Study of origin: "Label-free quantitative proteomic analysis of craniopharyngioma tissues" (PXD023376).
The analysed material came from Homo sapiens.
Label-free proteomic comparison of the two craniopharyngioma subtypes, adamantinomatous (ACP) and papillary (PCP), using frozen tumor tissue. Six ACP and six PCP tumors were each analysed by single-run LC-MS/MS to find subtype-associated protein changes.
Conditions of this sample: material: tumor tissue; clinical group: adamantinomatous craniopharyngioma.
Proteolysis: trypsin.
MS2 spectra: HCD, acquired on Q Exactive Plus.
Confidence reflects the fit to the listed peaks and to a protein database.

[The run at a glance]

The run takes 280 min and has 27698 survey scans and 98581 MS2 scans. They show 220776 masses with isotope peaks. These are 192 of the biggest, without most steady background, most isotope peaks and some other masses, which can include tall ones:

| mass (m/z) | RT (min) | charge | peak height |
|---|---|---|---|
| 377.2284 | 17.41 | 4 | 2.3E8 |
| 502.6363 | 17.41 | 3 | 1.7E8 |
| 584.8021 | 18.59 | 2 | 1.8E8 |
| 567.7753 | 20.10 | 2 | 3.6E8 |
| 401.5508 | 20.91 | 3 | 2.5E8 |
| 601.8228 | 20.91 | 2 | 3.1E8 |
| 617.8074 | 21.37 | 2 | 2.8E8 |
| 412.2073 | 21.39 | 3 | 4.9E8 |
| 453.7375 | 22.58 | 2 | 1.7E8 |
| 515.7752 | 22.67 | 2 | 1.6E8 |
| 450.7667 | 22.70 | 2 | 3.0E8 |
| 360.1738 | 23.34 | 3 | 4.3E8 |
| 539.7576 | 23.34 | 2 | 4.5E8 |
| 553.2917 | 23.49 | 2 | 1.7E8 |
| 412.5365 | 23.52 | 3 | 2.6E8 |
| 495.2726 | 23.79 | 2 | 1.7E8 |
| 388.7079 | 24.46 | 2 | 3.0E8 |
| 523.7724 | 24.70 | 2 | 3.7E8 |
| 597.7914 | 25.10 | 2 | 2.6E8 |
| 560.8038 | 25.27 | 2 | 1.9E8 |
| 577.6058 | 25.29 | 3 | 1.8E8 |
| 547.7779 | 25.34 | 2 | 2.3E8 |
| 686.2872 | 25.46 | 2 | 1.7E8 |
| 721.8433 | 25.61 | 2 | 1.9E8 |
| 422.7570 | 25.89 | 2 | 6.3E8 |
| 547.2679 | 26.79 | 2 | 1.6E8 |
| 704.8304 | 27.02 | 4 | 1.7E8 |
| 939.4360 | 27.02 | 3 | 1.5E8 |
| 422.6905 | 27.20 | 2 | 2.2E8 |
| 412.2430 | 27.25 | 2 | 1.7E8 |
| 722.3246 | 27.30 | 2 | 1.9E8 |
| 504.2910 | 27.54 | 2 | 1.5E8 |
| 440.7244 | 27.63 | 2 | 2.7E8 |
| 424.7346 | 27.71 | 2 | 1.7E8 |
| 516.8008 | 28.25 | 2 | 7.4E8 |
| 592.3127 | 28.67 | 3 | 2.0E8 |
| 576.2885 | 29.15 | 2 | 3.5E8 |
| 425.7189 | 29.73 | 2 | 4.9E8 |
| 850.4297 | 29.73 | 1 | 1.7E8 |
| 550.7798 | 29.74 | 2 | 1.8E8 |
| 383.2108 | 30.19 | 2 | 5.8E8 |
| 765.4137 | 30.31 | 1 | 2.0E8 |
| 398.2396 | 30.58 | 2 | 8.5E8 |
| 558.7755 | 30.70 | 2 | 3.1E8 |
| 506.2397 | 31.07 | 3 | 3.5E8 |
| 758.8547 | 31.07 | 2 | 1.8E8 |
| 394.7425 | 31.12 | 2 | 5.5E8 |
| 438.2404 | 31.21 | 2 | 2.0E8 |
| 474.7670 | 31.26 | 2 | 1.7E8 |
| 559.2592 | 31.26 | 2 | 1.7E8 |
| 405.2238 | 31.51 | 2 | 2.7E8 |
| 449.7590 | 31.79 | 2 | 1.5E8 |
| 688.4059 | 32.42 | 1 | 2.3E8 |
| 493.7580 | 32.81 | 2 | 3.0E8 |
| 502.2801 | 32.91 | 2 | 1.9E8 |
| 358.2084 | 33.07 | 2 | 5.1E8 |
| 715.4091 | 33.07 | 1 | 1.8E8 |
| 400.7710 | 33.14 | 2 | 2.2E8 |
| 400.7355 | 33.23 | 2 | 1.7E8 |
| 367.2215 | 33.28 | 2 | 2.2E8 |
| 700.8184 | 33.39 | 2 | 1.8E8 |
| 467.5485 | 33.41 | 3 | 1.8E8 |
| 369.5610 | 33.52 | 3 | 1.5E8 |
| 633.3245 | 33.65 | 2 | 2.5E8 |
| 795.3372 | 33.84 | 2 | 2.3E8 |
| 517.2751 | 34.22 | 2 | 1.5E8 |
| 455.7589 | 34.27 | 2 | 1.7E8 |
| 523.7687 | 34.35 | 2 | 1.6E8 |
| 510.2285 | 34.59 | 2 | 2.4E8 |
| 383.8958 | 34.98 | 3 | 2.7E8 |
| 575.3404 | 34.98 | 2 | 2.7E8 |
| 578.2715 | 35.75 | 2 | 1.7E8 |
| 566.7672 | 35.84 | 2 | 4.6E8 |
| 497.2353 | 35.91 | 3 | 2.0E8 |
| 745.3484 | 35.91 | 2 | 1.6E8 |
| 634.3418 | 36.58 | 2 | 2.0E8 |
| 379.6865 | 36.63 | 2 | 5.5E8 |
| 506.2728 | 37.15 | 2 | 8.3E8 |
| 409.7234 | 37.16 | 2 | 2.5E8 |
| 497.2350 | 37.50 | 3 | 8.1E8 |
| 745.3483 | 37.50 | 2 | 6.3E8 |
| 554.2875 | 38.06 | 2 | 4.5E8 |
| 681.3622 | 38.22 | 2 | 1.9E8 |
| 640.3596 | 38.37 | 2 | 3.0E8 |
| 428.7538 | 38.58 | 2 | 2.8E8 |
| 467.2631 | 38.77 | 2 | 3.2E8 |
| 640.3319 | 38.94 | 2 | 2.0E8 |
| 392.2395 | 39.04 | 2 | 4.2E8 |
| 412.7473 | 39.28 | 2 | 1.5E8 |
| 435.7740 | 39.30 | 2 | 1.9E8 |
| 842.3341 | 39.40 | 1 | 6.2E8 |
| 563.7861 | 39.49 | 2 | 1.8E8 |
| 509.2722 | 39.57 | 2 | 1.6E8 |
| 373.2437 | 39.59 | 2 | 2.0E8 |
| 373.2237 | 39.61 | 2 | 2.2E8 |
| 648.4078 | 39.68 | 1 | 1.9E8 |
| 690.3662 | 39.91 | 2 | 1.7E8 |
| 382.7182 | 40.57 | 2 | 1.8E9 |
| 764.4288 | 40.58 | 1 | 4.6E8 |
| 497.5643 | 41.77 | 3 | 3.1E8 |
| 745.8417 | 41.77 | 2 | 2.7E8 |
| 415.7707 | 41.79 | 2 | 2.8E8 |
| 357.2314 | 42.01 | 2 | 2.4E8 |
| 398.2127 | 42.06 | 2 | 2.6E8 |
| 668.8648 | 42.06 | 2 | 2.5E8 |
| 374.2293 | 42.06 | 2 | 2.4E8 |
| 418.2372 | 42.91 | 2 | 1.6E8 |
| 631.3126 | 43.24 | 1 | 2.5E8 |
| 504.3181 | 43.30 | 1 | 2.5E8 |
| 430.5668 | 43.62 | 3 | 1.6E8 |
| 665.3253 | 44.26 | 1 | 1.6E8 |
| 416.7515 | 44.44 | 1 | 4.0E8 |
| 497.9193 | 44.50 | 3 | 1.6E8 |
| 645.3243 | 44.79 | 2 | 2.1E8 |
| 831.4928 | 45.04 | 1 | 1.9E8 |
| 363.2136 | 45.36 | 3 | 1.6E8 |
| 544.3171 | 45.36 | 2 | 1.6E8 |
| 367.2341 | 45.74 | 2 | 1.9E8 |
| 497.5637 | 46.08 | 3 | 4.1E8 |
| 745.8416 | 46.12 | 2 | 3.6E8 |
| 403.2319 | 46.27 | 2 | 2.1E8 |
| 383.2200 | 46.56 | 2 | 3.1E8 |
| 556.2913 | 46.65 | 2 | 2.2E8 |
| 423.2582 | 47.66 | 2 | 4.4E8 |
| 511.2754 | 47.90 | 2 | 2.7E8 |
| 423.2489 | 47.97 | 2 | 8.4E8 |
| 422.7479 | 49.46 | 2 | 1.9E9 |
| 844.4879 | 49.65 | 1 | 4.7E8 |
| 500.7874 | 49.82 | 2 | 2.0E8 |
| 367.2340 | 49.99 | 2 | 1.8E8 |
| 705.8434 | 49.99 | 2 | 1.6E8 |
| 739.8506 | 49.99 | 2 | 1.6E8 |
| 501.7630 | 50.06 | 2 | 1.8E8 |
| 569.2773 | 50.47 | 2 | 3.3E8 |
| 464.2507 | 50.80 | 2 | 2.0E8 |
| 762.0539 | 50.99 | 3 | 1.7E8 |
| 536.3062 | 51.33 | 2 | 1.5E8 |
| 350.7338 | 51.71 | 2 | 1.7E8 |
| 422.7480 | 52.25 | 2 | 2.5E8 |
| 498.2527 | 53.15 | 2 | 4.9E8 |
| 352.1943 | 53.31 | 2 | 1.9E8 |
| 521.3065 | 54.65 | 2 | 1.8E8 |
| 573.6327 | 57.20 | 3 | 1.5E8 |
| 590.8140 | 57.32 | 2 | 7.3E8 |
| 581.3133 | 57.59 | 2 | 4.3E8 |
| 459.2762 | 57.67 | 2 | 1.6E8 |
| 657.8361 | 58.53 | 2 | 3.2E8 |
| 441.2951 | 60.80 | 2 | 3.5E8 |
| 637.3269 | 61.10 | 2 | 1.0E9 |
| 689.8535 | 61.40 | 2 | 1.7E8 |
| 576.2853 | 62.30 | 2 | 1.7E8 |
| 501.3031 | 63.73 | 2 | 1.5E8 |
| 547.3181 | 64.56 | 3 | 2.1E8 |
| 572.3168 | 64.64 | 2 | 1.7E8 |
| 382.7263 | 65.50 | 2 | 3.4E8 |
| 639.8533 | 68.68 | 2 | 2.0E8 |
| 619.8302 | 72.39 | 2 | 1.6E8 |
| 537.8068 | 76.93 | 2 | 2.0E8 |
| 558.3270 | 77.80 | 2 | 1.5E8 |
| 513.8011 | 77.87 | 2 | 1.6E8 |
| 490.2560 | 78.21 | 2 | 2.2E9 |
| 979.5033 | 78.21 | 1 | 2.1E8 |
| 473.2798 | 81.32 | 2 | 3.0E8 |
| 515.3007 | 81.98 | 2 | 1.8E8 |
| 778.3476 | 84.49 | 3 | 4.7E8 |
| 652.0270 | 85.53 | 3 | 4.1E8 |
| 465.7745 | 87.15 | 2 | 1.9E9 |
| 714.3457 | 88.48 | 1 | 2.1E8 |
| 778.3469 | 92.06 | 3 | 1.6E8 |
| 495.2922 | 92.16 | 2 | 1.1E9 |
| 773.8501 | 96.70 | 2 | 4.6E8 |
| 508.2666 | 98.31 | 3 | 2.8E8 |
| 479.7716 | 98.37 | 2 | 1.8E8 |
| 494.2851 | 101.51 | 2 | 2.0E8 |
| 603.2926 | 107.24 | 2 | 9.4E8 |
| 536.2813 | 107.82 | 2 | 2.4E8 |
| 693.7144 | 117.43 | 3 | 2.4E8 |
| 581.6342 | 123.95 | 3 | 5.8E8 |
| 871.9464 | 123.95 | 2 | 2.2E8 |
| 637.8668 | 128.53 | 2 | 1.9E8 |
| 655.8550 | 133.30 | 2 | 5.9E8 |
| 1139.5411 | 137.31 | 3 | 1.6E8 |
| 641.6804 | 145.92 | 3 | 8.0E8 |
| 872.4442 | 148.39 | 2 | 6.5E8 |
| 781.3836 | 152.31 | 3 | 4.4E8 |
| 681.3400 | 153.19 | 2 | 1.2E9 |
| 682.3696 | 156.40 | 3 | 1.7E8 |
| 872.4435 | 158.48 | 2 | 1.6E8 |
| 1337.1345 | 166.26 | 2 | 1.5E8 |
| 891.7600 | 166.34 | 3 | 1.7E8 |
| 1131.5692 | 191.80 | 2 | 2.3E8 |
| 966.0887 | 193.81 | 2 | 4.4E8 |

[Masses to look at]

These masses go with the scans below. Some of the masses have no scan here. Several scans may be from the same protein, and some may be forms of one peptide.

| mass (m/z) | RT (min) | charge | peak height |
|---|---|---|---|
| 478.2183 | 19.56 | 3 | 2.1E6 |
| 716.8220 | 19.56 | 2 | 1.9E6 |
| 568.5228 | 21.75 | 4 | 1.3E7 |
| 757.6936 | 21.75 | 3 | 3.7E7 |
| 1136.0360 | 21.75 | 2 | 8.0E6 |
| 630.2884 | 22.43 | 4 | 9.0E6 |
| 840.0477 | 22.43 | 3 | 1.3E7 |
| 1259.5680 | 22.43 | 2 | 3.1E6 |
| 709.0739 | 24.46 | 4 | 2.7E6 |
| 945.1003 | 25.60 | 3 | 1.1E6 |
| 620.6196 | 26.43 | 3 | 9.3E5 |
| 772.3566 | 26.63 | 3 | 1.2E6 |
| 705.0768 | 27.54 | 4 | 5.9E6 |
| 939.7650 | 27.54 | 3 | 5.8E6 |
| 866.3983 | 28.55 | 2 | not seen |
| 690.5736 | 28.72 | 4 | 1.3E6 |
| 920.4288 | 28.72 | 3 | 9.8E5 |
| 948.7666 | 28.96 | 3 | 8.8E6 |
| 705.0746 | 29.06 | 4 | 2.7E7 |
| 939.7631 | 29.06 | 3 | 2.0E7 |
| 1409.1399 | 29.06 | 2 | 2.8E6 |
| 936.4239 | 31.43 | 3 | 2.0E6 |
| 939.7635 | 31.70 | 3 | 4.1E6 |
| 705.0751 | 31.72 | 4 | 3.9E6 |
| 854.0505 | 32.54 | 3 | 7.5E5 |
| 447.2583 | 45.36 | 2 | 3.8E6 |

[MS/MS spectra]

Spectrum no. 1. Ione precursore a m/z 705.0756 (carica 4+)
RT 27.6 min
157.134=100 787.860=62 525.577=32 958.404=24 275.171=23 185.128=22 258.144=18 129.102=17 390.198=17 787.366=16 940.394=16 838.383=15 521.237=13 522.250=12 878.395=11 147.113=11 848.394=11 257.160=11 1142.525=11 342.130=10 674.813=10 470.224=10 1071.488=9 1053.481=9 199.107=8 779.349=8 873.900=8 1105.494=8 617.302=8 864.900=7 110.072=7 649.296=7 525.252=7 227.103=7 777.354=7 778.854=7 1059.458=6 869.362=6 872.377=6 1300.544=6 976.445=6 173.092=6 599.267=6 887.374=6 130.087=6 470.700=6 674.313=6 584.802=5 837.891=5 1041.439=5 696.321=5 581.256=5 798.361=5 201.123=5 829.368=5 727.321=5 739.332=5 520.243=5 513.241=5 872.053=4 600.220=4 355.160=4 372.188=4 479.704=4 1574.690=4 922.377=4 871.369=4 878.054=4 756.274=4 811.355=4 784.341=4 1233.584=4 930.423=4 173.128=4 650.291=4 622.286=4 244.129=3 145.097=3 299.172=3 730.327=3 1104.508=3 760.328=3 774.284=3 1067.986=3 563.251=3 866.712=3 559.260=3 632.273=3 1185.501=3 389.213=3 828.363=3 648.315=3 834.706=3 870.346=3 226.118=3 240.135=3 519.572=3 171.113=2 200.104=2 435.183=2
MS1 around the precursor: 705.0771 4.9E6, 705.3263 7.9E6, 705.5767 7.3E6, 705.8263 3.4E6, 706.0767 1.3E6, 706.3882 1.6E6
Suggested sequence: AINSC[Carbamidomethyl]HTSSLATPEDKEQAQQMN[Deamidated]QK
Certainty: confident
Protein: Prolactin (PRL, P01236)
Assignments: 110.07 imm(H), 129.10 y1-H2O, 130.09 y1-NH3, 145.10 AT-CO internal, 147.11 y1, 157.13 a2, 171.11 TP-CO internal, 173.09 AT internal, 173.13 SL-CO internal, 185.13 b2, 199.11 TP internal, 200.10 QA internal, 201.12 SL internal, 227.10 PE internal, 244.13 DK internal, 257.16 y2-H2O, 258.14 y2-NH3, 275.17 y2, 299.17 b3, 342.13 PED internal, 372.19 y3-H2O, 390.20 y3, 470.22 PEDK internal, 470.70 b9-H2O 2+, 479.70 b9 2+, 521.24 y4, 525.58 y13 3+, 559.26 y14 3+, 563.25 b11-NH3 2+, 599.27 PEDKE internal, 617.30 y10 2+, 622.29 b12 2+, 632.27 y5-NH3, 649.30 y5, 674.81 y11 2+, 727.32 PEDKEQ internal, 730.33 y12-H2O 2+, 739.33 y12 2+, 760.33 y6-NH3, 777.35 y6, 778.85 y13-H2O 2+, 779.35 y13-NH3 2+, 784.34 b7, 787.86 y13 2+, 829.37 y14-H2O 2+, 838.38 y14 2+, 848.39 y7, 864.90 y15-H2O 2+, 871.37 b8, 873.90 y15 2+, 878.40 y23 3+, 940.39 b9-H2O, 958.40 b9, 976.45 y8, 1053.48 b10-H2O, 1071.49 b10, 1105.49 y9, 1142.53 b11, 1233.58 y10

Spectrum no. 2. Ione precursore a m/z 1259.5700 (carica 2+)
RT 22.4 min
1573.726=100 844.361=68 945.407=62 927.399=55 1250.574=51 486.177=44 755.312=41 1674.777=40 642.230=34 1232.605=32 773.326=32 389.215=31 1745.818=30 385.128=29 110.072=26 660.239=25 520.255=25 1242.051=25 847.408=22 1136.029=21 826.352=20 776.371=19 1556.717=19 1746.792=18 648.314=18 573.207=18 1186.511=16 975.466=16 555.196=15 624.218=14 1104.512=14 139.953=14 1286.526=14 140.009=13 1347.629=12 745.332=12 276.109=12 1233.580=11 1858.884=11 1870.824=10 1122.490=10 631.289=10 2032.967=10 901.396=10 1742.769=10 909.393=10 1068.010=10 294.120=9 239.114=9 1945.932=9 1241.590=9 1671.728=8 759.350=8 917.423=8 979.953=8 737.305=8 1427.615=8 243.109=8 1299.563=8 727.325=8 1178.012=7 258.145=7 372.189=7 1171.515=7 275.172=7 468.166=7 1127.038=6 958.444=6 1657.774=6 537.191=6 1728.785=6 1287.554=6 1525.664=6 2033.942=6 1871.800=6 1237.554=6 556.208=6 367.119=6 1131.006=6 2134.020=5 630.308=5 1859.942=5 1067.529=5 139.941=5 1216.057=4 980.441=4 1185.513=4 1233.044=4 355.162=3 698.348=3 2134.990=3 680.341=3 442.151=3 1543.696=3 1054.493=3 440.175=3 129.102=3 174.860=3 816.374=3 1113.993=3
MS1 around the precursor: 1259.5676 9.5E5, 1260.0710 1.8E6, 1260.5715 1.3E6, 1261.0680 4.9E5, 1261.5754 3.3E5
Suggested sequence: SC[Carbamidomethyl]HTSSLATPEDKEQAQQMNQK
Certainty: confident
Protein: Prolactin (PRL, P01236)
Assignments: 110.07 imm(H), 129.10 y1-H2O, 239.11 HT internal, 243.11 NQ internal, 258.15 y2-NH3, 275.17 y2, 367.12 b3-H2O, 372.19 y3-NH3, 385.13 b3, 389.22 y3, 468.17 b4-H2O, 486.18 b4, 520.26 y4, 555.20 b5-H2O, 573.21 b5, 631.29 y5-NH3, 642.23 b6-H2O, 648.31 y5, 660.24 b6, 727.33 PEDKEQ internal, 745.33 a7, 755.31 b7-H2O, 759.35 y6-NH3, 773.33 b7, 776.37 y6, 826.35 b8-H2O, 844.36 b8, 847.41 y7, 927.40 b9-H2O, 945.41 b9, 958.44 y8-NH3, 975.47 y8, 1104.51 y9, 1122.49 b20 2+, 1127.04 y20-H2O 2+, 1136.03 y20 2+, 1171.52 b11, 1178.01 b21-NH3 2+, 1186.51 b21 2+, 1216.06 y21 2+, 1232.61 y10, 1250.57 prec-H2O 2+, 1286.53 b12, 1347.63 y11, 1525.66 b14-H2O, 1556.72 y13-NH3, 1573.73 y13, 1671.73 b15, 1674.78 y14, 1728.79 y15-NH3, 1742.77 b16, 1745.82 y15, 1858.88 y16, 1870.82 b17, 1945.93 y17, 2032.97 y18, 2134.02 y19

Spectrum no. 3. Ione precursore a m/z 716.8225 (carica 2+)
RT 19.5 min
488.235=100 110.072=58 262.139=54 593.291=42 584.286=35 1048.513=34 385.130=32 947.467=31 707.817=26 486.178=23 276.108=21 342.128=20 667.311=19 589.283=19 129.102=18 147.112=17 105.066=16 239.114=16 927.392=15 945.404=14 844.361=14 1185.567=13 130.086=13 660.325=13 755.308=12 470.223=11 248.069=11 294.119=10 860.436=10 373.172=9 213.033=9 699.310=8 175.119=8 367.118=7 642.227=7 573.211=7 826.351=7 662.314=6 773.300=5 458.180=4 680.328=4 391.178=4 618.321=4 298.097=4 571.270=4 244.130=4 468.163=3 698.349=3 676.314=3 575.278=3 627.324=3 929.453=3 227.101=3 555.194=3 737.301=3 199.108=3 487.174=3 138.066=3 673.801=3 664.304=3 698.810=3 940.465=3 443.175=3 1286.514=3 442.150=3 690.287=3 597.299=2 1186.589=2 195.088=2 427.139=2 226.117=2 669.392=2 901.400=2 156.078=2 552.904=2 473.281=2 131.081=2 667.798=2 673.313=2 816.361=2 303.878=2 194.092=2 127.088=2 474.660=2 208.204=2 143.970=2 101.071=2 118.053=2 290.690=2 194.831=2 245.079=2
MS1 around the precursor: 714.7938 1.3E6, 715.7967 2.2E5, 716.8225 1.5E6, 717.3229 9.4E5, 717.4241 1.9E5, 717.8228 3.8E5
Relative to scan 2, the neutral mass is about 1085.49 Da lighter. Shared peaks include that scan's b3, b4, b5, b8, b9 and b12. Moved by the same mass: scan 2's y10 to 147.11 (y1 here), y11 to 262.14 (y2 here), y13 to 488.24 (y4 here), y14 to 589.28 (y5 here), y15 to 660.33 (y6 here).
Suggested sequence: SC[Carbamidomethyl]HTSSLATPEDK
Certainty: confident
Protein: Prolactin (PRL, P01236)
Assignments: 110.07 imm(H), 129.10 y1-H2O, 130.09 y1-NH3, 147.11 y1, 199.11 TP internal, 227.10 PE internal, 239.11 HT internal, 244.13 y2-H2O, 248.07 b2, 262.14 y2, 298.10 C[Carbamidomethyl]H internal, 342.13 PED internal, 367.12 b3-H2O, 373.17 y3-H2O, 385.13 b3, 391.18 y3, 443.18 TPED internal, 458.18 a4, 468.16 b4-H2O, 470.22 y4-H2O, 486.18 b4, 488.24 y4, 555.19 b5-H2O, 571.27 y5-H2O, 573.21 b5, 584.29 y11-H2O 2+, 589.28 y5, 593.29 y11 2+, 642.23 b6-H2O, 660.33 y6, 664.30 y12-H2O 2+, 673.31 y12 2+, 707.82 prec-H2O 2+, 755.31 b7-H2O, 816.36 a8, 826.35 b8-H2O, 844.36 b8, 860.44 y8, 927.39 b9-H2O, 929.45 y9-H2O, 945.40 b9, 947.47 y9, 1048.51 y10, 1185.57 y11, 1286.51 b12

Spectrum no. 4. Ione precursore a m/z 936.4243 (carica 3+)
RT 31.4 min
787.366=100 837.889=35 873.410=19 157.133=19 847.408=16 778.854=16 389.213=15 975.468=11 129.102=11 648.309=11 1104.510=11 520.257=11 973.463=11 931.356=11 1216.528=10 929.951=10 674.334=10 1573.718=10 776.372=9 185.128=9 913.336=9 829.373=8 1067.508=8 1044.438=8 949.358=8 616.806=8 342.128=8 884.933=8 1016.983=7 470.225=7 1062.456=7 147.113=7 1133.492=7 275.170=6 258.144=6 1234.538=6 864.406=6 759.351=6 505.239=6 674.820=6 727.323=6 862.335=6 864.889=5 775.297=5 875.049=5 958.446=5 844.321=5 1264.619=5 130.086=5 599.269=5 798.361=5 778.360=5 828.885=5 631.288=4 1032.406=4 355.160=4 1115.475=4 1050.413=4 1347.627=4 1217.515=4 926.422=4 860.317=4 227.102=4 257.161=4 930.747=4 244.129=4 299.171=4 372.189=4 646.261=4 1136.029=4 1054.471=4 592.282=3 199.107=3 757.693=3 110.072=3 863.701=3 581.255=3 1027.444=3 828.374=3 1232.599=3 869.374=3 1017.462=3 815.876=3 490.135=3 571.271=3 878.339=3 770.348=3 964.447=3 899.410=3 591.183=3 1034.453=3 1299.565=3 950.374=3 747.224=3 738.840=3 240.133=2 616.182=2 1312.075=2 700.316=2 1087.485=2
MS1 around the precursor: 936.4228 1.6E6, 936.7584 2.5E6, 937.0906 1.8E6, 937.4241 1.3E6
Against scan 1, the neutral mass is about 10.02 Da lighter. The peaks in common include that scan's b2, b3, y1 and y2. Shifted by that mass, divided by the ion's charge: that scan's y23 3+ to 875.05.
Suggested sequence: AINSC[Trioxidation]HTSSLATPEDKEQAQQMNQK
Certainty: fairly confident
Protein: Prolactin (PRL, P01236)
Assignments: 110.07 imm(H), 129.10 y1-H2O, 130.09 y1-NH3, 147.11 y1, 157.13 a2, 185.13 b2, 199.11 TP internal, 227.10 PE internal, 244.13 DK internal, 257.16 y2-H2O, 258.14 y2-NH3, 275.17 y2, 299.17 b3, 342.13 PED internal, 372.19 y3-NH3, 389.21 y3, 470.23 PEDK internal, 490.14 NSC[Trioxidation]H internal, 520.26 y4, 599.27 PEDKE internal, 616.81 y10 2+, 631.29 y5-NH3, 648.31 y5, 727.32 PEDKEQ internal, 738.84 y12 2+, 759.35 y6-NH3, 775.30 b7, 776.37 y6, 778.36 y13-H2O 2+, 778.85 y13-NH3 2+, 787.37 y13 2+, 828.89 y14-H2O 2+, 829.37 y14-NH3 2+, 837.89 y14 2+, 844.32 b8-H2O, 847.41 y7, 862.34 b8, 864.41 y15-H2O 2+, 864.89 y15-NH3 2+, 873.41 y15 2+, 875.05 y23 3+, 929.95 y16 2+, 930.75 prec-NH3 3+, 931.36 b9-H2O, 949.36 b9, 958.45 y8-NH3, 973.46 y17 2+, 975.47 y8, 1016.98 y18 2+, 1034.45 a10, 1044.44 b10-H2O, 1062.46 b10, 1067.51 y19 2+, 1087.49 y9-NH3, 1104.51 y9, 1115.48 b11-H2O, 1133.49 b11, 1136.03 y20 2+, 1216.53 b12-H2O, 1217.52 b12-NH3, 1232.60 y10, 1234.54 b12, 1312.08 y23 2+, 1347.63 y11, 1573.72 y13

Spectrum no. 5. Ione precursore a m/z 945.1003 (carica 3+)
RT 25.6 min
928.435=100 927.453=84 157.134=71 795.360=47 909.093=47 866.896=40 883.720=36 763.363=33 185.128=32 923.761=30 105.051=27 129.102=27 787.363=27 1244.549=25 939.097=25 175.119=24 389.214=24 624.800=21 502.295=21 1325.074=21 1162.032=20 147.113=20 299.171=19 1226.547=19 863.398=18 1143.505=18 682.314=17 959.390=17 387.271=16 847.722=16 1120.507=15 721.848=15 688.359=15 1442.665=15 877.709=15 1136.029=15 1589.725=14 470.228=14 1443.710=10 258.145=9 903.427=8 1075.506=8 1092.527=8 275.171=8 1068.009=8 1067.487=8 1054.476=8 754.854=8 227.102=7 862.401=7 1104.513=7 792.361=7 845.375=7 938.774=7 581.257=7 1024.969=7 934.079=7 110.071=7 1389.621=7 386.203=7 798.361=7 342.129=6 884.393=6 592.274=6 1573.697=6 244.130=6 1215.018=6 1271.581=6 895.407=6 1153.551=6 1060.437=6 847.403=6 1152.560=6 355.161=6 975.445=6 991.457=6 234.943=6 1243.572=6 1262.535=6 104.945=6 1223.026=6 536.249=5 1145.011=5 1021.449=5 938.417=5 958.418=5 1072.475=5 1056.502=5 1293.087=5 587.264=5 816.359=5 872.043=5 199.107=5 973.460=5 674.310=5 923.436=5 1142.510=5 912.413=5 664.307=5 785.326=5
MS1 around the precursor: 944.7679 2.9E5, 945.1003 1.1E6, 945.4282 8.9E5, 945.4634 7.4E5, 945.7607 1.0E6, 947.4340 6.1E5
Suggested sequence: unassigned

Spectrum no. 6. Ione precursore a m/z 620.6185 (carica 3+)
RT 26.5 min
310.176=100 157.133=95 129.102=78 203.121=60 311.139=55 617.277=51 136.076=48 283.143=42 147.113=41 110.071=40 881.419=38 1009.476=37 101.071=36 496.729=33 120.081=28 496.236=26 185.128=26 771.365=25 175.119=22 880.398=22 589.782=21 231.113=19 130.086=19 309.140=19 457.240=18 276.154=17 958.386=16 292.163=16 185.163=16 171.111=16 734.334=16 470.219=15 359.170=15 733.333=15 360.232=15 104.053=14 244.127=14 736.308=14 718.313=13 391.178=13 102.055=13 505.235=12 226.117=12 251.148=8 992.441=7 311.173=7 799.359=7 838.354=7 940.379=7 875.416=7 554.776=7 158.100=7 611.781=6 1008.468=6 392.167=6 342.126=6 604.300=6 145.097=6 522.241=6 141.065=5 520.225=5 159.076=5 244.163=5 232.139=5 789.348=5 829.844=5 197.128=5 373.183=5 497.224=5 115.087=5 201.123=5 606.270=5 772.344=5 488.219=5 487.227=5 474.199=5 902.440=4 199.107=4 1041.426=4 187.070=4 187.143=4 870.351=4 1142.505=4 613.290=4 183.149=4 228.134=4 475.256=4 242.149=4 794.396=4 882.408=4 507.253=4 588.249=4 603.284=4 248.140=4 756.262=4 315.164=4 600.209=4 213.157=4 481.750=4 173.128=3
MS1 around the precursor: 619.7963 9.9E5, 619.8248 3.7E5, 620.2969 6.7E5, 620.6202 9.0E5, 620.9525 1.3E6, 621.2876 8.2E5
Against scan 1, this peptide measures about 957.44 Da lighter. Recurring here: that scan's b2, b9 and b11. Shifted by that mass, divided by the ion's charge: that scan's y13 2+ to 309.14 (y5 2+ here).
Suggested sequence: AINSC[Carbamidomethyl]HTSSLATPEDKE
Certainty: confident
Protein: Prolactin (PRL, P01236)
Assignments: 102.06 imm(E), 110.07 imm(H), 157.13 a2, 185.13 b2, 276.15 y2, 309.14 y5 2+, 315.16 INS internal, 342.13 PED internal, 391.18 y3, 470.22 PEDK internal, 520.23 y4, 613.29 b12-H2O 2+, 617.28 y5, 718.31 y6, 771.37 y7-H2O, 772.34 y7-NH3, 789.35 y7, 829.84 y15-NH3 2+, 838.35 y15 2+, 902.44 y8, 940.38 b9-H2O, 958.39 b9, 1142.51 b11

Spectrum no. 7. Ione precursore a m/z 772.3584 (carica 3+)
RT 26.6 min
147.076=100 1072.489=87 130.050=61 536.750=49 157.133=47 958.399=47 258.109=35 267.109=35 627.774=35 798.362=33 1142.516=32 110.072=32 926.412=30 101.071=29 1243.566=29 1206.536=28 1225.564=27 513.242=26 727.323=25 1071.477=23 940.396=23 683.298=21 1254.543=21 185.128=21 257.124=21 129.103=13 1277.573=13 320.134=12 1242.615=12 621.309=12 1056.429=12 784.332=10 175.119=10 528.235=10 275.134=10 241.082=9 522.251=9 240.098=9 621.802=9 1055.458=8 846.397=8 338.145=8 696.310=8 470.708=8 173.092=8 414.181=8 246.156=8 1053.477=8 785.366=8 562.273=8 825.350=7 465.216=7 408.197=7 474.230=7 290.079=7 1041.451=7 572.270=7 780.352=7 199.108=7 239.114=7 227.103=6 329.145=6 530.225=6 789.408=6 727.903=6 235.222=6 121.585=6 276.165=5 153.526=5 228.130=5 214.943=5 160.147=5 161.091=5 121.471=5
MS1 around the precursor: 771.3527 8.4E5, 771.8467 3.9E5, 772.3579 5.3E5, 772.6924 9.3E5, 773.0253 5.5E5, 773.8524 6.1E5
Against scan 6, the neutral mass is about 455.22 Da heavier. Recurring here: that scan's b2, b9 and b11. Moved by the same mass, divided by the ion's charge: that scan's y3 to 846.40 (y7 here), y5 to 1072.49 (y9 here), y5 2+ to 536.75 (y9 2+ here).
Suggested sequence: AINSC[Carbamidomethyl]HTSSLATPEDKEQAQQ
Certainty: confident
Protein: Prolactin (PRL, P01236)
Assignments: 101.07 imm(Q), 110.07 imm(H), 130.05 y1-NH3, 147.08 y1, 157.13 a2, 173.09 AT internal, 185.13 b2, 199.11 TP internal, 227.10 PE internal, 239.11 HT internal, 257.12 y2-H2O, 258.11 y2-NH3, 275.13 y2, 329.15 y3-NH3, 470.71 b9-H2O 2+, 474.23 y4, 528.24 y9-NH3 2+, 536.75 y9 2+, 683.30 b6, 727.32 PEDKEQ internal, 784.33 b7, 846.40 y7, 940.40 b9-H2O, 958.40 b9, 1053.48 b10-H2O, 1055.46 y9-NH3, 1071.48 b10, 1072.49 y9, 1142.52 b11, 1225.56 b12-H2O, 1243.57 b12

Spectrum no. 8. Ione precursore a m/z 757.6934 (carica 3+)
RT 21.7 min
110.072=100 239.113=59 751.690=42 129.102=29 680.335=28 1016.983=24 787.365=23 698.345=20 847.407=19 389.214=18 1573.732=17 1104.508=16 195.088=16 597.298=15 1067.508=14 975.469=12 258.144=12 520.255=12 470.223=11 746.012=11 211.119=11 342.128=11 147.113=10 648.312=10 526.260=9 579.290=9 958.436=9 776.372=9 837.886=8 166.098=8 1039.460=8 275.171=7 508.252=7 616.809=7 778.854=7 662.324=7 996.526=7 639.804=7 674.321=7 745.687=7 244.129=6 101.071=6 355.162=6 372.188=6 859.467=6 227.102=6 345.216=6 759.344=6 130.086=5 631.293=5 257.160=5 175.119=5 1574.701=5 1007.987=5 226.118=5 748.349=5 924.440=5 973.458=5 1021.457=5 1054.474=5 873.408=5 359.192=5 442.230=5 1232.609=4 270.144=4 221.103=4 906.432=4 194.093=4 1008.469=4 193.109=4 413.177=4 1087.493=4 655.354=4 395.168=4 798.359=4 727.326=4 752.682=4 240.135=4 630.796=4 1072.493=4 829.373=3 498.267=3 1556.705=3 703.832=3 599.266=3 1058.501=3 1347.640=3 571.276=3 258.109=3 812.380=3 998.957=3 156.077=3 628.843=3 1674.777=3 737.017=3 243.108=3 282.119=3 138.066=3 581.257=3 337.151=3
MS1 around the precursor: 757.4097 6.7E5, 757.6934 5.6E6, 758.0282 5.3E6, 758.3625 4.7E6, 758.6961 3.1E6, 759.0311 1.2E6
Against scan 2, this peptide measures about 247.07 Da lighter. Recurring here: that scan's y6, y7, y8, y9, y10, y11, y13 and y14. Shifted by that mass: scan 2's b4 to 239.11 (b2 here), b6 to 413.18 (b4 here), b7 to 526.26 (b5 here), b8 to 597.30 (b6 here), b9 to 698.35 (b7 here).
Suggested sequence: HTSSLATPEDKEQAQQMNQK
Certainty: confident
Protein: Prolactin (PRL, P01236)
Assignments: 101.07 imm(Q), 110.07 imm(H), 129.10 y1-H2O, 130.09 y1-NH3, 147.11 y1, 211.12 a2, 221.10 b2-H2O, 227.10 PE internal, 239.11 b2, 243.11 NQ internal, 244.13 DK internal, 257.16 y2-H2O, 258.11 EQ internal, 258.14 y2-NH3, 270.14 ATP internal, 275.17 y2, 342.13 PED internal, 359.19 SSLA internal, 372.19 y3-NH3, 389.21 y3, 395.17 b4-H2O, 413.18 b4, 470.22 PEDK internal, 498.27 a5, 508.25 b5-H2O, 520.26 y4, 526.26 b5, 579.29 b6-H2O, 597.30 b6, 599.27 PEDKE internal, 616.81 y10 2+, 631.29 y5-NH3, 639.80 b12-H2O 2+, 648.31 y5, 674.32 y11 2+, 680.34 b7-H2O, 698.35 b7, 703.83 b13-H2O 2+, 727.33 PEDKEQ internal, 748.35 b14 2+, 751.69 prec-H2O 3+, 759.34 y6-NH3, 776.37 y6, 778.85 y13-NH3 2+, 787.37 y13 2+, 812.38 b15 2+, 829.37 y14-NH3 2+, 837.89 y14 2+, 847.41 y7, 873.41 y15 2+, 906.43 b9-H2O, 924.44 b9, 958.44 y8-NH3, 973.46 y17 2+, 975.47 y8, 998.96 b18 2+, 1007.99 y18-H2O 2+, 1008.47 y18-NH3 2+, 1016.98 y18 2+, 1021.46 b10-H2O, 1039.46 b10, 1054.47 b19-NH3 2+, 1058.50 y19-H2O 2+, 1067.51 y19 2+, 1087.49 y9-NH3, 1104.51 y9, 1232.61 y10, 1347.64 y11, 1556.71 y13-NH3, 1573.73 y13, 1674.78 y14

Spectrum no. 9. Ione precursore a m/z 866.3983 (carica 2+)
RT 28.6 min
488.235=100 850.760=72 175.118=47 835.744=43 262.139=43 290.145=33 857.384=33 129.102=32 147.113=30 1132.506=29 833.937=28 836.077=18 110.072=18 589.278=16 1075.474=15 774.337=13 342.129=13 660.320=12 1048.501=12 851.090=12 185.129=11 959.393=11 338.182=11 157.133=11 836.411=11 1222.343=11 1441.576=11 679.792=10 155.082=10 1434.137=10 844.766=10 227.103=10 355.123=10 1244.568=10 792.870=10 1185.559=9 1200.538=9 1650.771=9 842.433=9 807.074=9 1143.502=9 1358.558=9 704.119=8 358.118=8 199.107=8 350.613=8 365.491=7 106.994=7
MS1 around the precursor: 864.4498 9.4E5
Compared with scan 3, the neutral mass is about 299.15 Da heavier. Recurring here: scan 3's y1, y2, y4, y5, y6, y10 and y11. Moved by the same mass: that scan's b8 to 1143.50 (b11 here), b9 to 1244.57 (b12 here).
Suggested sequence: AIN[Deamidated]SC[Carbamidomethyl]HTSSLATPEDK
Certainty: fairly confident
Protein: Prolactin (PRL, P01236)
Assignments: 110.07 imm(H), 129.10 y1-H2O, 147.11 y1, 157.13 a2, 185.13 b2, 262.14 y2, 342.13 PED internal, 488.24 y4, 589.28 y5, 660.32 y6, 774.34 y14 2+, 842.43 y8-H2O, 857.38 prec-H2O 2+, 959.39 b9, 1048.50 y10, 1143.50 b11, 1185.56 y11, 1244.57 b12

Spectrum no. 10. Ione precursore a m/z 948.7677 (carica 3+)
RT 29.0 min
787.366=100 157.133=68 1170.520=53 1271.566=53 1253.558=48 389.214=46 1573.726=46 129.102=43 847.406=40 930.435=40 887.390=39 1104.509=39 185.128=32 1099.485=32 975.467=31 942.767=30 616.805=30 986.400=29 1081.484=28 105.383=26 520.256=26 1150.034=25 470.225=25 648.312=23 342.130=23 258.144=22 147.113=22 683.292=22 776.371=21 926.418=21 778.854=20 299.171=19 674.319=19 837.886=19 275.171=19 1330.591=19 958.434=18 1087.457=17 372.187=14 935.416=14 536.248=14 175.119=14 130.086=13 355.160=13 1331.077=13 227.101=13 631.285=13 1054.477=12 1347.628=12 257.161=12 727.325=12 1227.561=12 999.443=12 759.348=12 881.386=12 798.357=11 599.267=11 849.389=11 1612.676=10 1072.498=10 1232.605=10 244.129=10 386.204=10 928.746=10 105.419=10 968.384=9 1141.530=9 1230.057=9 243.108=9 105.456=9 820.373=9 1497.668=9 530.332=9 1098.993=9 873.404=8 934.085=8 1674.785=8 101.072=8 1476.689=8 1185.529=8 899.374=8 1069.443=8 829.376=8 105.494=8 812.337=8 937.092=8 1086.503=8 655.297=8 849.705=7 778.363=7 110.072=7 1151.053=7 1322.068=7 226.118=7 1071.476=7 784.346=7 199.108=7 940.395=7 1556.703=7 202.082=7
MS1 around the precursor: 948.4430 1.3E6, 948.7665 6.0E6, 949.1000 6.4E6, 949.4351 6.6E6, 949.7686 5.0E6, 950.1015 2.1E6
Suggested sequence: AINSC[Carbamidomethyl]HTS[Formyl]SLATPEDKEQAQQMNQK
Certainty: tentative
Runners-up: AINSC[Carbamidomethyl]HT[Formyl]SSLATPEDKEQAQQMNQK (tentative); AINSC[Carbamidomethyl]HTSS[Formyl]LATPEDKEQAQQMNQK (doubtful)
Protein: Prolactin (PRL, P01236)
Assignments, taking the likeliest candidate: 101.07 imm(Q), 110.07 imm(H), 129.10 y1-H2O, 130.09 y1-NH3, 147.11 y1, 157.13 a2, 185.13 b2, 199.11 TP internal, 202.08 NS internal, 227.10 PE internal, 243.11 NQ internal, 244.13 DK internal, 257.16 y2-H2O, 258.14 y2-NH3, 275.17 y2, 299.17 b3, 342.13 PED internal, 372.19 y3-NH3, 386.20 b4, 389.21 y3, 470.23 PEDK internal, 520.26 y4, 599.27 PEDKE internal, 616.81 y10 2+, 631.29 y5-NH3, 648.31 y5, 655.30 a6, 674.32 y11 2+, 683.29 b6, 727.33 PEDKEQ internal, 759.35 y6-NH3, 776.37 y6, 778.36 y13-H2O 2+, 778.85 y13-NH3 2+, 784.35 b7, 787.37 y13 2+, 829.38 y14-NH3 2+, 837.89 y14 2+, 847.41 y7, 873.40 y15 2+, 887.39 y23 3+, 899.37 b8, 926.42 b17-H2O 2+, 935.42 b17 2+, 942.77 prec-H2O 3+, 958.43 y8-NH3, 968.38 b9-H2O, 975.47 y8, 986.40 b9, 999.44 b18 2+, 1072.50 y19-H2O 2+, 1086.50 y9-H2O, 1098.99 b20 2+, 1099.49 b10, 1104.51 y9, 1141.53 y20-NH3 2+, 1150.03 y20 2+, 1170.52 b11, 1230.06 y21 2+, 1232.61 y10, 1253.56 b12-H2O, 1271.57 b12, 1322.07 y23-NH3 2+, 1330.59 y23 2+, 1347.63 y11, 1497.67 b14, 1556.70 y13-NH3, 1573.73 y13, 1612.68 b15, 1674.79 y14

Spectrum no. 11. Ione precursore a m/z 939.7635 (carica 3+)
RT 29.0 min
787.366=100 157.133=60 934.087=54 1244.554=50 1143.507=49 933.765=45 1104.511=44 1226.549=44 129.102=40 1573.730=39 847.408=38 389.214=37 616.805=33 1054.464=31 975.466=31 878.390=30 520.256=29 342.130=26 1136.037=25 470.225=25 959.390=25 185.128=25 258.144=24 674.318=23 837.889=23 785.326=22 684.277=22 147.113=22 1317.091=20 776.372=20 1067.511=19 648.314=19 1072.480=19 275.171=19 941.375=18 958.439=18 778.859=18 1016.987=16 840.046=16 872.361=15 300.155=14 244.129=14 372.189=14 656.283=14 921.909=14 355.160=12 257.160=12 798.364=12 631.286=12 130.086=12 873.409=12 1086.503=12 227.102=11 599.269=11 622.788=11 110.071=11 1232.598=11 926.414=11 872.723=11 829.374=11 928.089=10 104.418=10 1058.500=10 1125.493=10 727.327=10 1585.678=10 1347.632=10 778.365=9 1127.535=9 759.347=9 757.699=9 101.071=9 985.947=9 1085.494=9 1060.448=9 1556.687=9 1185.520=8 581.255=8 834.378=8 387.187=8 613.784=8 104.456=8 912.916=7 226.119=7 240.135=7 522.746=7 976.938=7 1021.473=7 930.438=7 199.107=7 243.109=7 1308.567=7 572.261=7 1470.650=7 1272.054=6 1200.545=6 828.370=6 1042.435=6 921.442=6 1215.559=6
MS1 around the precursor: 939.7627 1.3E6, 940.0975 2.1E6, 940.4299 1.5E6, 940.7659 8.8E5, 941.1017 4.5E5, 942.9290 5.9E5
Same neutral mass as scan 1, at another charge. A modification may sit on another residue here, which would move the fragments between the two sites. The peaks in common include that scan's b2, y1, y2 and y23 3+.
Suggested sequence: AIN[Deamidated]SC[Carbamidomethyl]HTSSLATPEDKEQAQQMNQK
Certainty: confident
Protein: Prolactin (PRL, P01236)
Assignments: 101.07 imm(Q), 110.07 imm(H), 129.10 y1-H2O, 130.09 y1-NH3, 147.11 y1, 157.13 a2, 185.13 b2, 199.11 TP internal, 227.10 PE internal, 243.11 NQ internal, 244.13 DK internal, 257.16 y2-H2O, 258.14 y2-NH3, 275.17 y2, 300.16 b3, 342.13 PED internal, 372.19 y3-NH3, 387.19 b4, 389.21 y3, 470.23 PEDK internal, 520.26 y4, 572.26 b11 2+, 599.27 PEDKE internal, 613.78 b12-H2O 2+, 616.81 y10 2+, 622.79 b12 2+, 631.29 y5-NH3, 648.31 y5, 656.28 a6, 674.32 y11 2+, 684.28 b6, 727.33 PEDKEQ internal, 759.35 y6-NH3, 776.37 y6, 778.37 y13-H2O 2+, 778.86 y13-NH3 2+, 785.33 b7, 787.37 y13 2+, 829.37 y14-NH3 2+, 837.89 y14 2+, 840.05 y22 3+, 847.41 y7, 872.36 b8, 873.41 y15 2+, 878.39 y23 3+, 912.92 b17-H2O 2+, 921.44 y16-NH3 2+, 921.91 b17 2+, 933.77 prec-H2O 3+, 934.09 prec-NH3 3+, 941.38 b9-H2O, 958.44 y8-NH3, 959.39 b9, 975.47 y8, 976.94 b18-H2O 2+, 985.95 b18 2+, 1016.99 y18 2+, 1021.47 b19 2+, 1054.46 b10-H2O, 1058.50 y19-H2O 2+, 1067.51 y19 2+, 1072.48 b10, 1085.49 b20 2+, 1086.50 y9-H2O, 1104.51 y9, 1125.49 b11-H2O, 1127.54 y20-NH3 2+, 1136.04 y20 2+, 1143.51 b11, 1226.55 b12-H2O, 1232.60 y10, 1244.55 b12, 1272.05 b23 2+, 1308.57 y23-NH3 2+, 1317.09 y23 2+, 1347.63 y11, 1470.65 b14, 1556.69 y13-NH3, 1573.73 y13, 1585.68 b15

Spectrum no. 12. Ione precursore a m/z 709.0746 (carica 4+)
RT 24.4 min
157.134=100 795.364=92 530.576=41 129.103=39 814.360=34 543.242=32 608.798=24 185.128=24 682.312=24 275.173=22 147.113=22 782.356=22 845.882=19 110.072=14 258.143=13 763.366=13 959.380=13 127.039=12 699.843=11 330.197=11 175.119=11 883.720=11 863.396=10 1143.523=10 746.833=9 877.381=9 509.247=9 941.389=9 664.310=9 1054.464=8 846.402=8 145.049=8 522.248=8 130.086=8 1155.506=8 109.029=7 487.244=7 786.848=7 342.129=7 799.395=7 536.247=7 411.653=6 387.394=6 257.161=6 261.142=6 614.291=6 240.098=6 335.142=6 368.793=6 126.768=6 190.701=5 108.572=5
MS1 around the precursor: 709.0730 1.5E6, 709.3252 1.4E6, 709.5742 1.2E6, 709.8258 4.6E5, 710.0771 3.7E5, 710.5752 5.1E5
Against scan 1, this peptide measures about 16.00 Da heavier. Shared peaks include that scan's b2, y1 and y2. Shifted by that mass, divided by the ion's charge: scan 1's y23 3+ to 883.72.
Suggested sequence: AIN[Deamidated]SC[Carbamidomethyl]HTSSLATPEDKEQAQQM[Oxidation]NQK
Certainty: leaning
Protein: Prolactin (PRL, P01236), if the peptide is right
Assignments: 110.07 imm(H), 129.10 y1-H2O, 130.09 y1-NH3, 147.11 y1, 157.13 a2, 185.13 b2, 257.16 y2-H2O, 258.14 y2-NH3, 275.17 y2, 342.13 PED internal, 530.58 y13 3+, 536.25 y4, 664.31 y5, 682.31 y11 2+, 746.83 y12 2+, 763.37 y13-CH4SO 2+, 786.85 y13-NH3 2+, 795.36 y13 2+, 845.88 y14 2+, 863.40 y7, 883.72 y23 3+, 941.39 b9-H2O, 959.38 b9, 1054.46 b10-H2O, 1143.52 b11

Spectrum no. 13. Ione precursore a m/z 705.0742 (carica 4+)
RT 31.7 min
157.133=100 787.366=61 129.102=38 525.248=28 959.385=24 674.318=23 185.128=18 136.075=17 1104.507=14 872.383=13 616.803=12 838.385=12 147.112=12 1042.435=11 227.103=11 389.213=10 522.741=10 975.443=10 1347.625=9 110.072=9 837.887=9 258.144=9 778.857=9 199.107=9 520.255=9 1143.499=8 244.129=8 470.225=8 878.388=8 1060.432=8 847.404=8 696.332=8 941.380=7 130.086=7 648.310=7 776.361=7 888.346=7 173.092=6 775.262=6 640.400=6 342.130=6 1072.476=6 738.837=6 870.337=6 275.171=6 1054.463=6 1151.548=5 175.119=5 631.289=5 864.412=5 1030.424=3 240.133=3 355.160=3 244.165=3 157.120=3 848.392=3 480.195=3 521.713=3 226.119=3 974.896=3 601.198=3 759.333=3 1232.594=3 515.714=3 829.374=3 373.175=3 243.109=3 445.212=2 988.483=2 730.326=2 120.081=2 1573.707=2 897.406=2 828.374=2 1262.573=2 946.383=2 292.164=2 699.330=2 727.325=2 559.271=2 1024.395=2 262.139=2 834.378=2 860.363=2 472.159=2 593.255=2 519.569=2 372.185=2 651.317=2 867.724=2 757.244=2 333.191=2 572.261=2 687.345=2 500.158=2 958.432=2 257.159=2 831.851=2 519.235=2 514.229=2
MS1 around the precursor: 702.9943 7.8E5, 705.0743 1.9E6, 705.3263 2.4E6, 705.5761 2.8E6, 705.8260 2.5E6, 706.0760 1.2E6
Same neutral mass as scan 11, in a different charge state, but 3 min later. Recurring here: scan 11's y10, y10 2+, y11, y11 2+, y13, y13 2+, y14 2+ and y23 3+.
Suggested sequence: AIN[Deamidated]SC[Carbamidomethyl]HTSSLATPEDKEQAQQMNQK
Certainty: fairly confident
Protein: Prolactin (PRL, P01236)
Assignments: 110.07 imm(H), 129.10 y1-H2O, 130.09 y1-NH3, 147.11 y1, 157.13 a2, 173.09 AT internal, 185.13 b2, 199.11 TP internal, 227.10 PE internal, 243.11 NQ internal, 244.13 DK internal, 257.16 y2-H2O, 258.14 y2-NH3, 275.17 y2, 342.13 PED internal, 372.19 y3-NH3, 389.21 y3, 470.23 PEDK internal, 480.20 b9 2+, 520.26 y4, 525.25 y13 3+, 572.26 b11 2+, 616.80 y10 2+, 631.29 y5-NH3, 648.31 y5, 674.32 y11 2+, 727.33 PEDKEQ internal, 730.33 y12-NH3 2+, 738.84 y12 2+, 759.33 y6-NH3, 776.36 y6, 778.86 y13-NH3 2+, 787.37 y13 2+, 829.37 y14-NH3 2+, 837.89 y14 2+, 838.39 y14 2+ 13C, 847.40 y7, 864.41 y15-H2O 2+, 878.39 y23 3+, 941.38 b9-H2O, 958.43 y8-NH3, 959.39 b9, 1054.46 b10-H2O, 1072.48 b10, 1104.51 y9, 1143.50 b11, 1232.59 y10, 1347.63 y11, 1573.71 y13

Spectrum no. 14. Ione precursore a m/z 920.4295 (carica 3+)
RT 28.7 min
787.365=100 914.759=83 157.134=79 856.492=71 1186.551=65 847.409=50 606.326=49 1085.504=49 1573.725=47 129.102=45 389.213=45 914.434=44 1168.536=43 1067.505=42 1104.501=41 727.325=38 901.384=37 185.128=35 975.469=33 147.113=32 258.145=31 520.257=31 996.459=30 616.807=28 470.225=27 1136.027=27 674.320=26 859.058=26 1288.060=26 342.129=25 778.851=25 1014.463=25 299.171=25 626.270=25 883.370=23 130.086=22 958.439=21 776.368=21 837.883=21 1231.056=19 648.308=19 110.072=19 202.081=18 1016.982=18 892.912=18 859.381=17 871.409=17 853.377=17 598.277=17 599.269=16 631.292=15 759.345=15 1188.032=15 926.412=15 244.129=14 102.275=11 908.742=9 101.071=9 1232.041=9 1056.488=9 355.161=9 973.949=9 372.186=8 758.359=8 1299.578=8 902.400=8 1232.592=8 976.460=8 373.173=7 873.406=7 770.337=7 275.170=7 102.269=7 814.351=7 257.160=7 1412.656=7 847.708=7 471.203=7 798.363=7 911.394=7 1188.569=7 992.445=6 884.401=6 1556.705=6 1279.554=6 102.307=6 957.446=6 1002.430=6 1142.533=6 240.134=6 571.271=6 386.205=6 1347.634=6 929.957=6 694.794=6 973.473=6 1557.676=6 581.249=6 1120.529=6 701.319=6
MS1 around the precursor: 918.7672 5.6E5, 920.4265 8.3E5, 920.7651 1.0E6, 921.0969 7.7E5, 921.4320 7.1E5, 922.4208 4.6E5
Compared with scan 4, this peptide measures about 47.98 Da lighter. Recurring here: scan 4's y13 2+, y14 2+, y15 2+, y16 2+, y17 2+, y18 2+, y19 2+ and y20 2+. Shifted by that mass: that scan's b7 to 727.33, b8 to 814.35, b9 to 901.38, b10 to 1014.46, b11 to 1085.50.
Suggested sequence: AINSCHTSSLATPEDKEQAQQMNQK
Certainty: confident
Protein: Prolactin (PRL, P01236)
Assignments: 101.07 imm(Q), 110.07 imm(H), 129.10 y1-H2O, 130.09 y1-NH3, 147.11 y1, 157.13 a2, 185.13 b2, 202.08 NS internal, 244.13 DK internal, 257.16 y2-H2O, 258.15 y2-NH3, 275.17 y2, 299.17 b3, 342.13 PED internal, 355.16 b7-H2O 2+, 372.19 y3-NH3, 373.17 EDK internal, 386.21 b4, 389.21 y3, 470.23 PEDK internal, 471.20 b5-H2O, 520.26 y4, 598.28 a6, 599.27 PEDKE internal, 616.81 y10 2+, 626.27 b6, 631.29 y5-NH3, 648.31 y5, 674.32 y11 2+, 727.33 b7, 759.35 y6-NH3, 776.37 y6, 778.85 y13-NH3 2+, 787.37 y13 2+, 814.35 b8, 837.88 y14 2+, 847.41 y7, 859.06 y23 3+, 873.41 y15 2+, 883.37 b9-H2O, 884.40 b17-NH3 2+, 892.91 b17 2+, 901.38 b9, 914.43 prec-H2O 3+, 914.76 prec-NH3 3+, 929.96 y16 2+, 958.44 y8-NH3, 973.47 y17 2+, 975.47 y8, 992.45 b19 2+, 996.46 b10-H2O, 1014.46 b10, 1016.98 y18 2+, 1056.49 b20 2+, 1067.51 y19 2+, 1085.50 b11, 1104.50 y9, 1120.53 b21 2+, 1136.03 y20 2+, 1168.54 b12-H2O, 1186.55 b12, 1231.06 y22 2+, 1232.59 y10, 1279.55 y23-NH3 2+, 1288.06 y23 2+, 1347.63 y11, 1412.66 b14, 1556.71 y13-NH3, 1573.73 y13

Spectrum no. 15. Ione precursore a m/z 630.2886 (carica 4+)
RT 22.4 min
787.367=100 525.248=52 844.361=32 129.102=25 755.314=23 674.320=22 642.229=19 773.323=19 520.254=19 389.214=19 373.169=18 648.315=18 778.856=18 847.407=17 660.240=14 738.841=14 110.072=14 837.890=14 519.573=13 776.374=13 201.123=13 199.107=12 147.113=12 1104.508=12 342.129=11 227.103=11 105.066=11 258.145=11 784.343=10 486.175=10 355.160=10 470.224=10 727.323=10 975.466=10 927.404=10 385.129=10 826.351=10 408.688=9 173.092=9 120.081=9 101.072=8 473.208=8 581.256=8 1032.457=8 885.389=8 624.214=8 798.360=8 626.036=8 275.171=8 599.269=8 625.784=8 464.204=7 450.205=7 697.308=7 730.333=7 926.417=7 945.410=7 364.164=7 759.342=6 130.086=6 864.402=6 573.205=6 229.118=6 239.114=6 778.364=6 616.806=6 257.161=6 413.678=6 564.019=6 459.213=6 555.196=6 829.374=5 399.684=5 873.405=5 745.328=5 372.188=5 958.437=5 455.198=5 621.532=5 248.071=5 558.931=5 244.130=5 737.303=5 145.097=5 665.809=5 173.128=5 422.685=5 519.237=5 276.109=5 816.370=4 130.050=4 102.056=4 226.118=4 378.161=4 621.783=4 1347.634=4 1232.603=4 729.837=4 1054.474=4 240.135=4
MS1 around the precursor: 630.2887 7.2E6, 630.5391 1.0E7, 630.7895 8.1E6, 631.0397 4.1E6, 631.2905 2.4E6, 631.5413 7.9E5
Same neutral mass as scan 2, in a different charge state and at about the same time. Recurring here: that scan's y4, y5, y6, y7, y8, y9, y10 and y11.
Suggested sequence: SC[Carbamidomethyl]HTSSLATPEDKEQAQQMNQK
Certainty: confident
Protein: Prolactin (PRL, P01236)
Assignments: 101.07 imm(Q), 102.06 imm(E), 110.07 imm(H), 129.10 y1-H2O, 130.09 y1-NH3, 145.10 AT-CO internal, 147.11 y1, 173.09 AT internal, 173.13 SL-CO internal, 199.11 TP internal, 201.12 SL internal, 227.10 PE internal, 239.11 HT internal, 244.13 DK internal, 248.07 b2, 257.16 y2-H2O, 258.15 y2-NH3, 275.17 y2, 342.13 PED internal, 355.16 EDK-H2O internal, 372.19 y3-NH3, 373.17 EDK internal, 378.16 b7-H2O 2+, 385.13 b3, 389.21 y3, 413.68 b8-H2O 2+, 422.69 b8 2+, 464.20 b9-H2O 2+, 470.22 PEDK internal, 473.21 b9 2+, 486.18 b4, 520.25 y4, 525.25 y13 3+, 555.20 b5-H2O, 558.93 y14 3+, 573.21 b5, 599.27 PEDKE internal, 616.81 y10 2+, 625.78 prec-H2O 4+, 626.04 prec-NH3 4+, 642.23 b6-H2O, 648.32 y5, 660.24 b6, 665.81 y11-NH3 2+, 674.32 y11 2+, 727.32 PEDKEQ internal, 729.84 y12-H2O 2+, 730.33 y12-NH3 2+, 738.84 y12 2+, 745.33 a7, 755.31 b7-H2O, 759.34 y6-NH3, 773.32 b7, 776.37 y6, 778.36 y13-H2O 2+, 778.86 y13-NH3 2+, 787.37 y13 2+, 816.37 a8, 826.35 b8-H2O, 829.37 y14-NH3 2+, 837.89 y14 2+, 844.36 b8, 847.41 y7, 864.40 y15-H2O 2+, 873.41 y15 2+, 927.40 b9-H2O, 945.41 b9, 958.44 y8-NH3, 975.47 y8, 1104.51 y9, 1232.60 y10, 1347.63 y11

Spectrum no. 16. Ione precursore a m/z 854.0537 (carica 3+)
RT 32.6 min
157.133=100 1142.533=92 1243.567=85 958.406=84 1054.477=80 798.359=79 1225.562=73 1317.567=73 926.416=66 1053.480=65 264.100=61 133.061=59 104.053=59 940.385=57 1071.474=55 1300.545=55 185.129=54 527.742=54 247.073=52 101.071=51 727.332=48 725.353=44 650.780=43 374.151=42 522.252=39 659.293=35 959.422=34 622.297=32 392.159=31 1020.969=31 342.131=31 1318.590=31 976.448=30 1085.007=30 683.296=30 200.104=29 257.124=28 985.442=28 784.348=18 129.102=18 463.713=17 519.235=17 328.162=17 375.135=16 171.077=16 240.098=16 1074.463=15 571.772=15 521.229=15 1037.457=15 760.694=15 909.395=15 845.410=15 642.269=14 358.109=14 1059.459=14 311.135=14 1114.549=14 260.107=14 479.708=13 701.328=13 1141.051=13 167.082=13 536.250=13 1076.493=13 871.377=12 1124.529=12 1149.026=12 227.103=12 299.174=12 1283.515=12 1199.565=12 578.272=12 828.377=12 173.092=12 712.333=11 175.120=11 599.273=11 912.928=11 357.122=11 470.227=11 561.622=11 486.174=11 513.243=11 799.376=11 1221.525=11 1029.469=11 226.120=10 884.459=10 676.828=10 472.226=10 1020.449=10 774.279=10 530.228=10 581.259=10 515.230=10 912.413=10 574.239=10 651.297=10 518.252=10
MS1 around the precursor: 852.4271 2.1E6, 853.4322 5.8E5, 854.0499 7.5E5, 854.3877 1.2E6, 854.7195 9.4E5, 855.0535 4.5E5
Relative to scan 14, the neutral mass is about 199.13 Da lighter. The peaks in common include that scan's b2 and b3. Moved by the same mass, divided by the ion's charge: scan 14's b21 2+ to 1020.97 (b19 2+ here).
Suggested sequence: AINSC[Carbamidomethyl]HTSSLATPEDKEQAQQMN
Certainty: confident
Protein: Prolactin (PRL, P01236)
Assignments: 101.07 imm(Q), 104.05 imm(M), 133.06 y1, 157.13 a2, 173.09 AT internal, 185.13 b2, 200.10 QA internal, 227.10 PE internal, 247.07 y2-NH3, 257.12 QQ internal, 260.11 QM internal, 264.10 y2, 299.17 b3, 328.16 QAQ internal, 342.13 PED internal, 374.15 y3-H2O, 375.14 y3-NH3, 392.16 y3, 470.23 PEDK internal, 479.71 b9 2+, 486.17 SC[Carbamidomethyl]HT internal, 527.74 b10-NH3 2+, 536.25 b10 2+, 571.77 b11 2+, 574.24 y5-NH3, 622.30 b12 2+, 650.78 y11-NH3 2+, 659.29 y11 2+, 683.30 b6, 727.33 PEDKEQ internal, 784.35 b7, 871.38 b8, 912.41 b17-H2O 2+, 940.39 b9-H2O, 958.41 b9, 959.42 y8-NH3, 976.45 y8, 985.44 b18 2+, 1020.97 b19 2+, 1053.48 b10-H2O, 1054.48 b10-NH3, 1071.47 b10, 1074.46 y9-NH3, 1076.49 b20-NH3 2+, 1085.01 b20 2+, 1124.53 b11-H2O, 1142.53 b11, 1149.03 b21 2+, 1225.56 b12-H2O, 1243.57 b12, 1300.55 y11-NH3, 1317.57 y11

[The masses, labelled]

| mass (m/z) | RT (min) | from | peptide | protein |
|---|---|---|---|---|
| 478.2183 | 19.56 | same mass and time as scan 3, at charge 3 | SC[Carbamidomethyl]HTSSLATPEDK | PRL |
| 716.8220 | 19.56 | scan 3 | SC[Carbamidomethyl]HTSSLATPEDK | PRL |
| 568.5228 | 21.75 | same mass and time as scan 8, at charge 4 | HTSSLATPEDKEQAQQMNQK | PRL |
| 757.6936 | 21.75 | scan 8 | HTSSLATPEDKEQAQQMNQK | PRL |
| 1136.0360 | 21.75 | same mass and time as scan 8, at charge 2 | HTSSLATPEDKEQAQQMNQK | PRL |
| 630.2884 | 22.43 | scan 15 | SC[Carbamidomethyl]HTSSLATPEDKEQAQQMNQK | PRL |
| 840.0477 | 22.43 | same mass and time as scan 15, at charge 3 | SC[Carbamidomethyl]HTSSLATPEDKEQAQQMNQK | PRL |
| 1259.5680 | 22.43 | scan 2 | SC[Carbamidomethyl]HTSSLATPEDKEQAQQMNQK | PRL |
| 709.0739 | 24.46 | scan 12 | AIN[Deamidated]SC[Carbamidomethyl]HTSSLATPEDKEQAQQM[Oxidation]NQK (uncertain) | PRL, if the peptide is right |
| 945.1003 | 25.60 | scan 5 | unassigned | - |
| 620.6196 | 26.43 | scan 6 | AINSC[Carbamidomethyl]HTSSLATPEDKE | PRL |
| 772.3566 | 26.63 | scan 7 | AINSC[Carbamidomethyl]HTSSLATPEDKEQAQQ | PRL |
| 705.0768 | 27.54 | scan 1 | AINSC[Carbamidomethyl]HTSSLATPEDKEQAQQMN[Deamidated]QK | PRL |
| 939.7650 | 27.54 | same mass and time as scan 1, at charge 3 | AINSC[Carbamidomethyl]HTSSLATPEDKEQAQQMN[Deamidated]QK | PRL |
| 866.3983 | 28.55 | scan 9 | AIN[Deamidated]SC[Carbamidomethyl]HTSSLATPEDK | PRL |
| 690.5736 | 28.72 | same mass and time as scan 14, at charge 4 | AINSCHTSSLATPEDKEQAQQMNQK | PRL |
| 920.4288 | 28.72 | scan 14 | AINSCHTSSLATPEDKEQAQQMNQK | PRL |
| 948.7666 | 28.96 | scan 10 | AINSC[Carbamidomethyl]HTS[Formyl]SLATPEDKEQAQQMNQK (site uncertain) | PRL |
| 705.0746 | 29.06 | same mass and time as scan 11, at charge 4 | AIN[Deamidated]SC[Carbamidomethyl]HTSSLATPEDKEQAQQMNQK | PRL |
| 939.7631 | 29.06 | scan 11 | AIN[Deamidated]SC[Carbamidomethyl]HTSSLATPEDKEQAQQMNQK | PRL |
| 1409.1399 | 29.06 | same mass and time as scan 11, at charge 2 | AIN[Deamidated]SC[Carbamidomethyl]HTSSLATPEDKEQAQQMNQK | PRL |
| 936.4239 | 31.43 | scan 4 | AINSC[Trioxidation]HTSSLATPEDKEQAQQMNQK | PRL |
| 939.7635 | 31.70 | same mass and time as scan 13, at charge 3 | AIN[Deamidated]SC[Carbamidomethyl]HTSSLATPEDKEQAQQMNQK | PRL |
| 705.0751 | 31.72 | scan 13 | AIN[Deamidated]SC[Carbamidomethyl]HTSSLATPEDKEQAQQMNQK | PRL |
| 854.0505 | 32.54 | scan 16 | AINSC[Carbamidomethyl]HTSSLATPEDKEQAQQMN | PRL |
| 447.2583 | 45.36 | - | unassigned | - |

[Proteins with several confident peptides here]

- Scans 1, 2, 3, 4, 6, 7, 8, 9, 10, 11, 13, 14, 15 and 16: 8 peptides of Prolactin (PRL, P01236). These scans cover residues 82-106 of its 227 residues. Scan 12 may belong here too.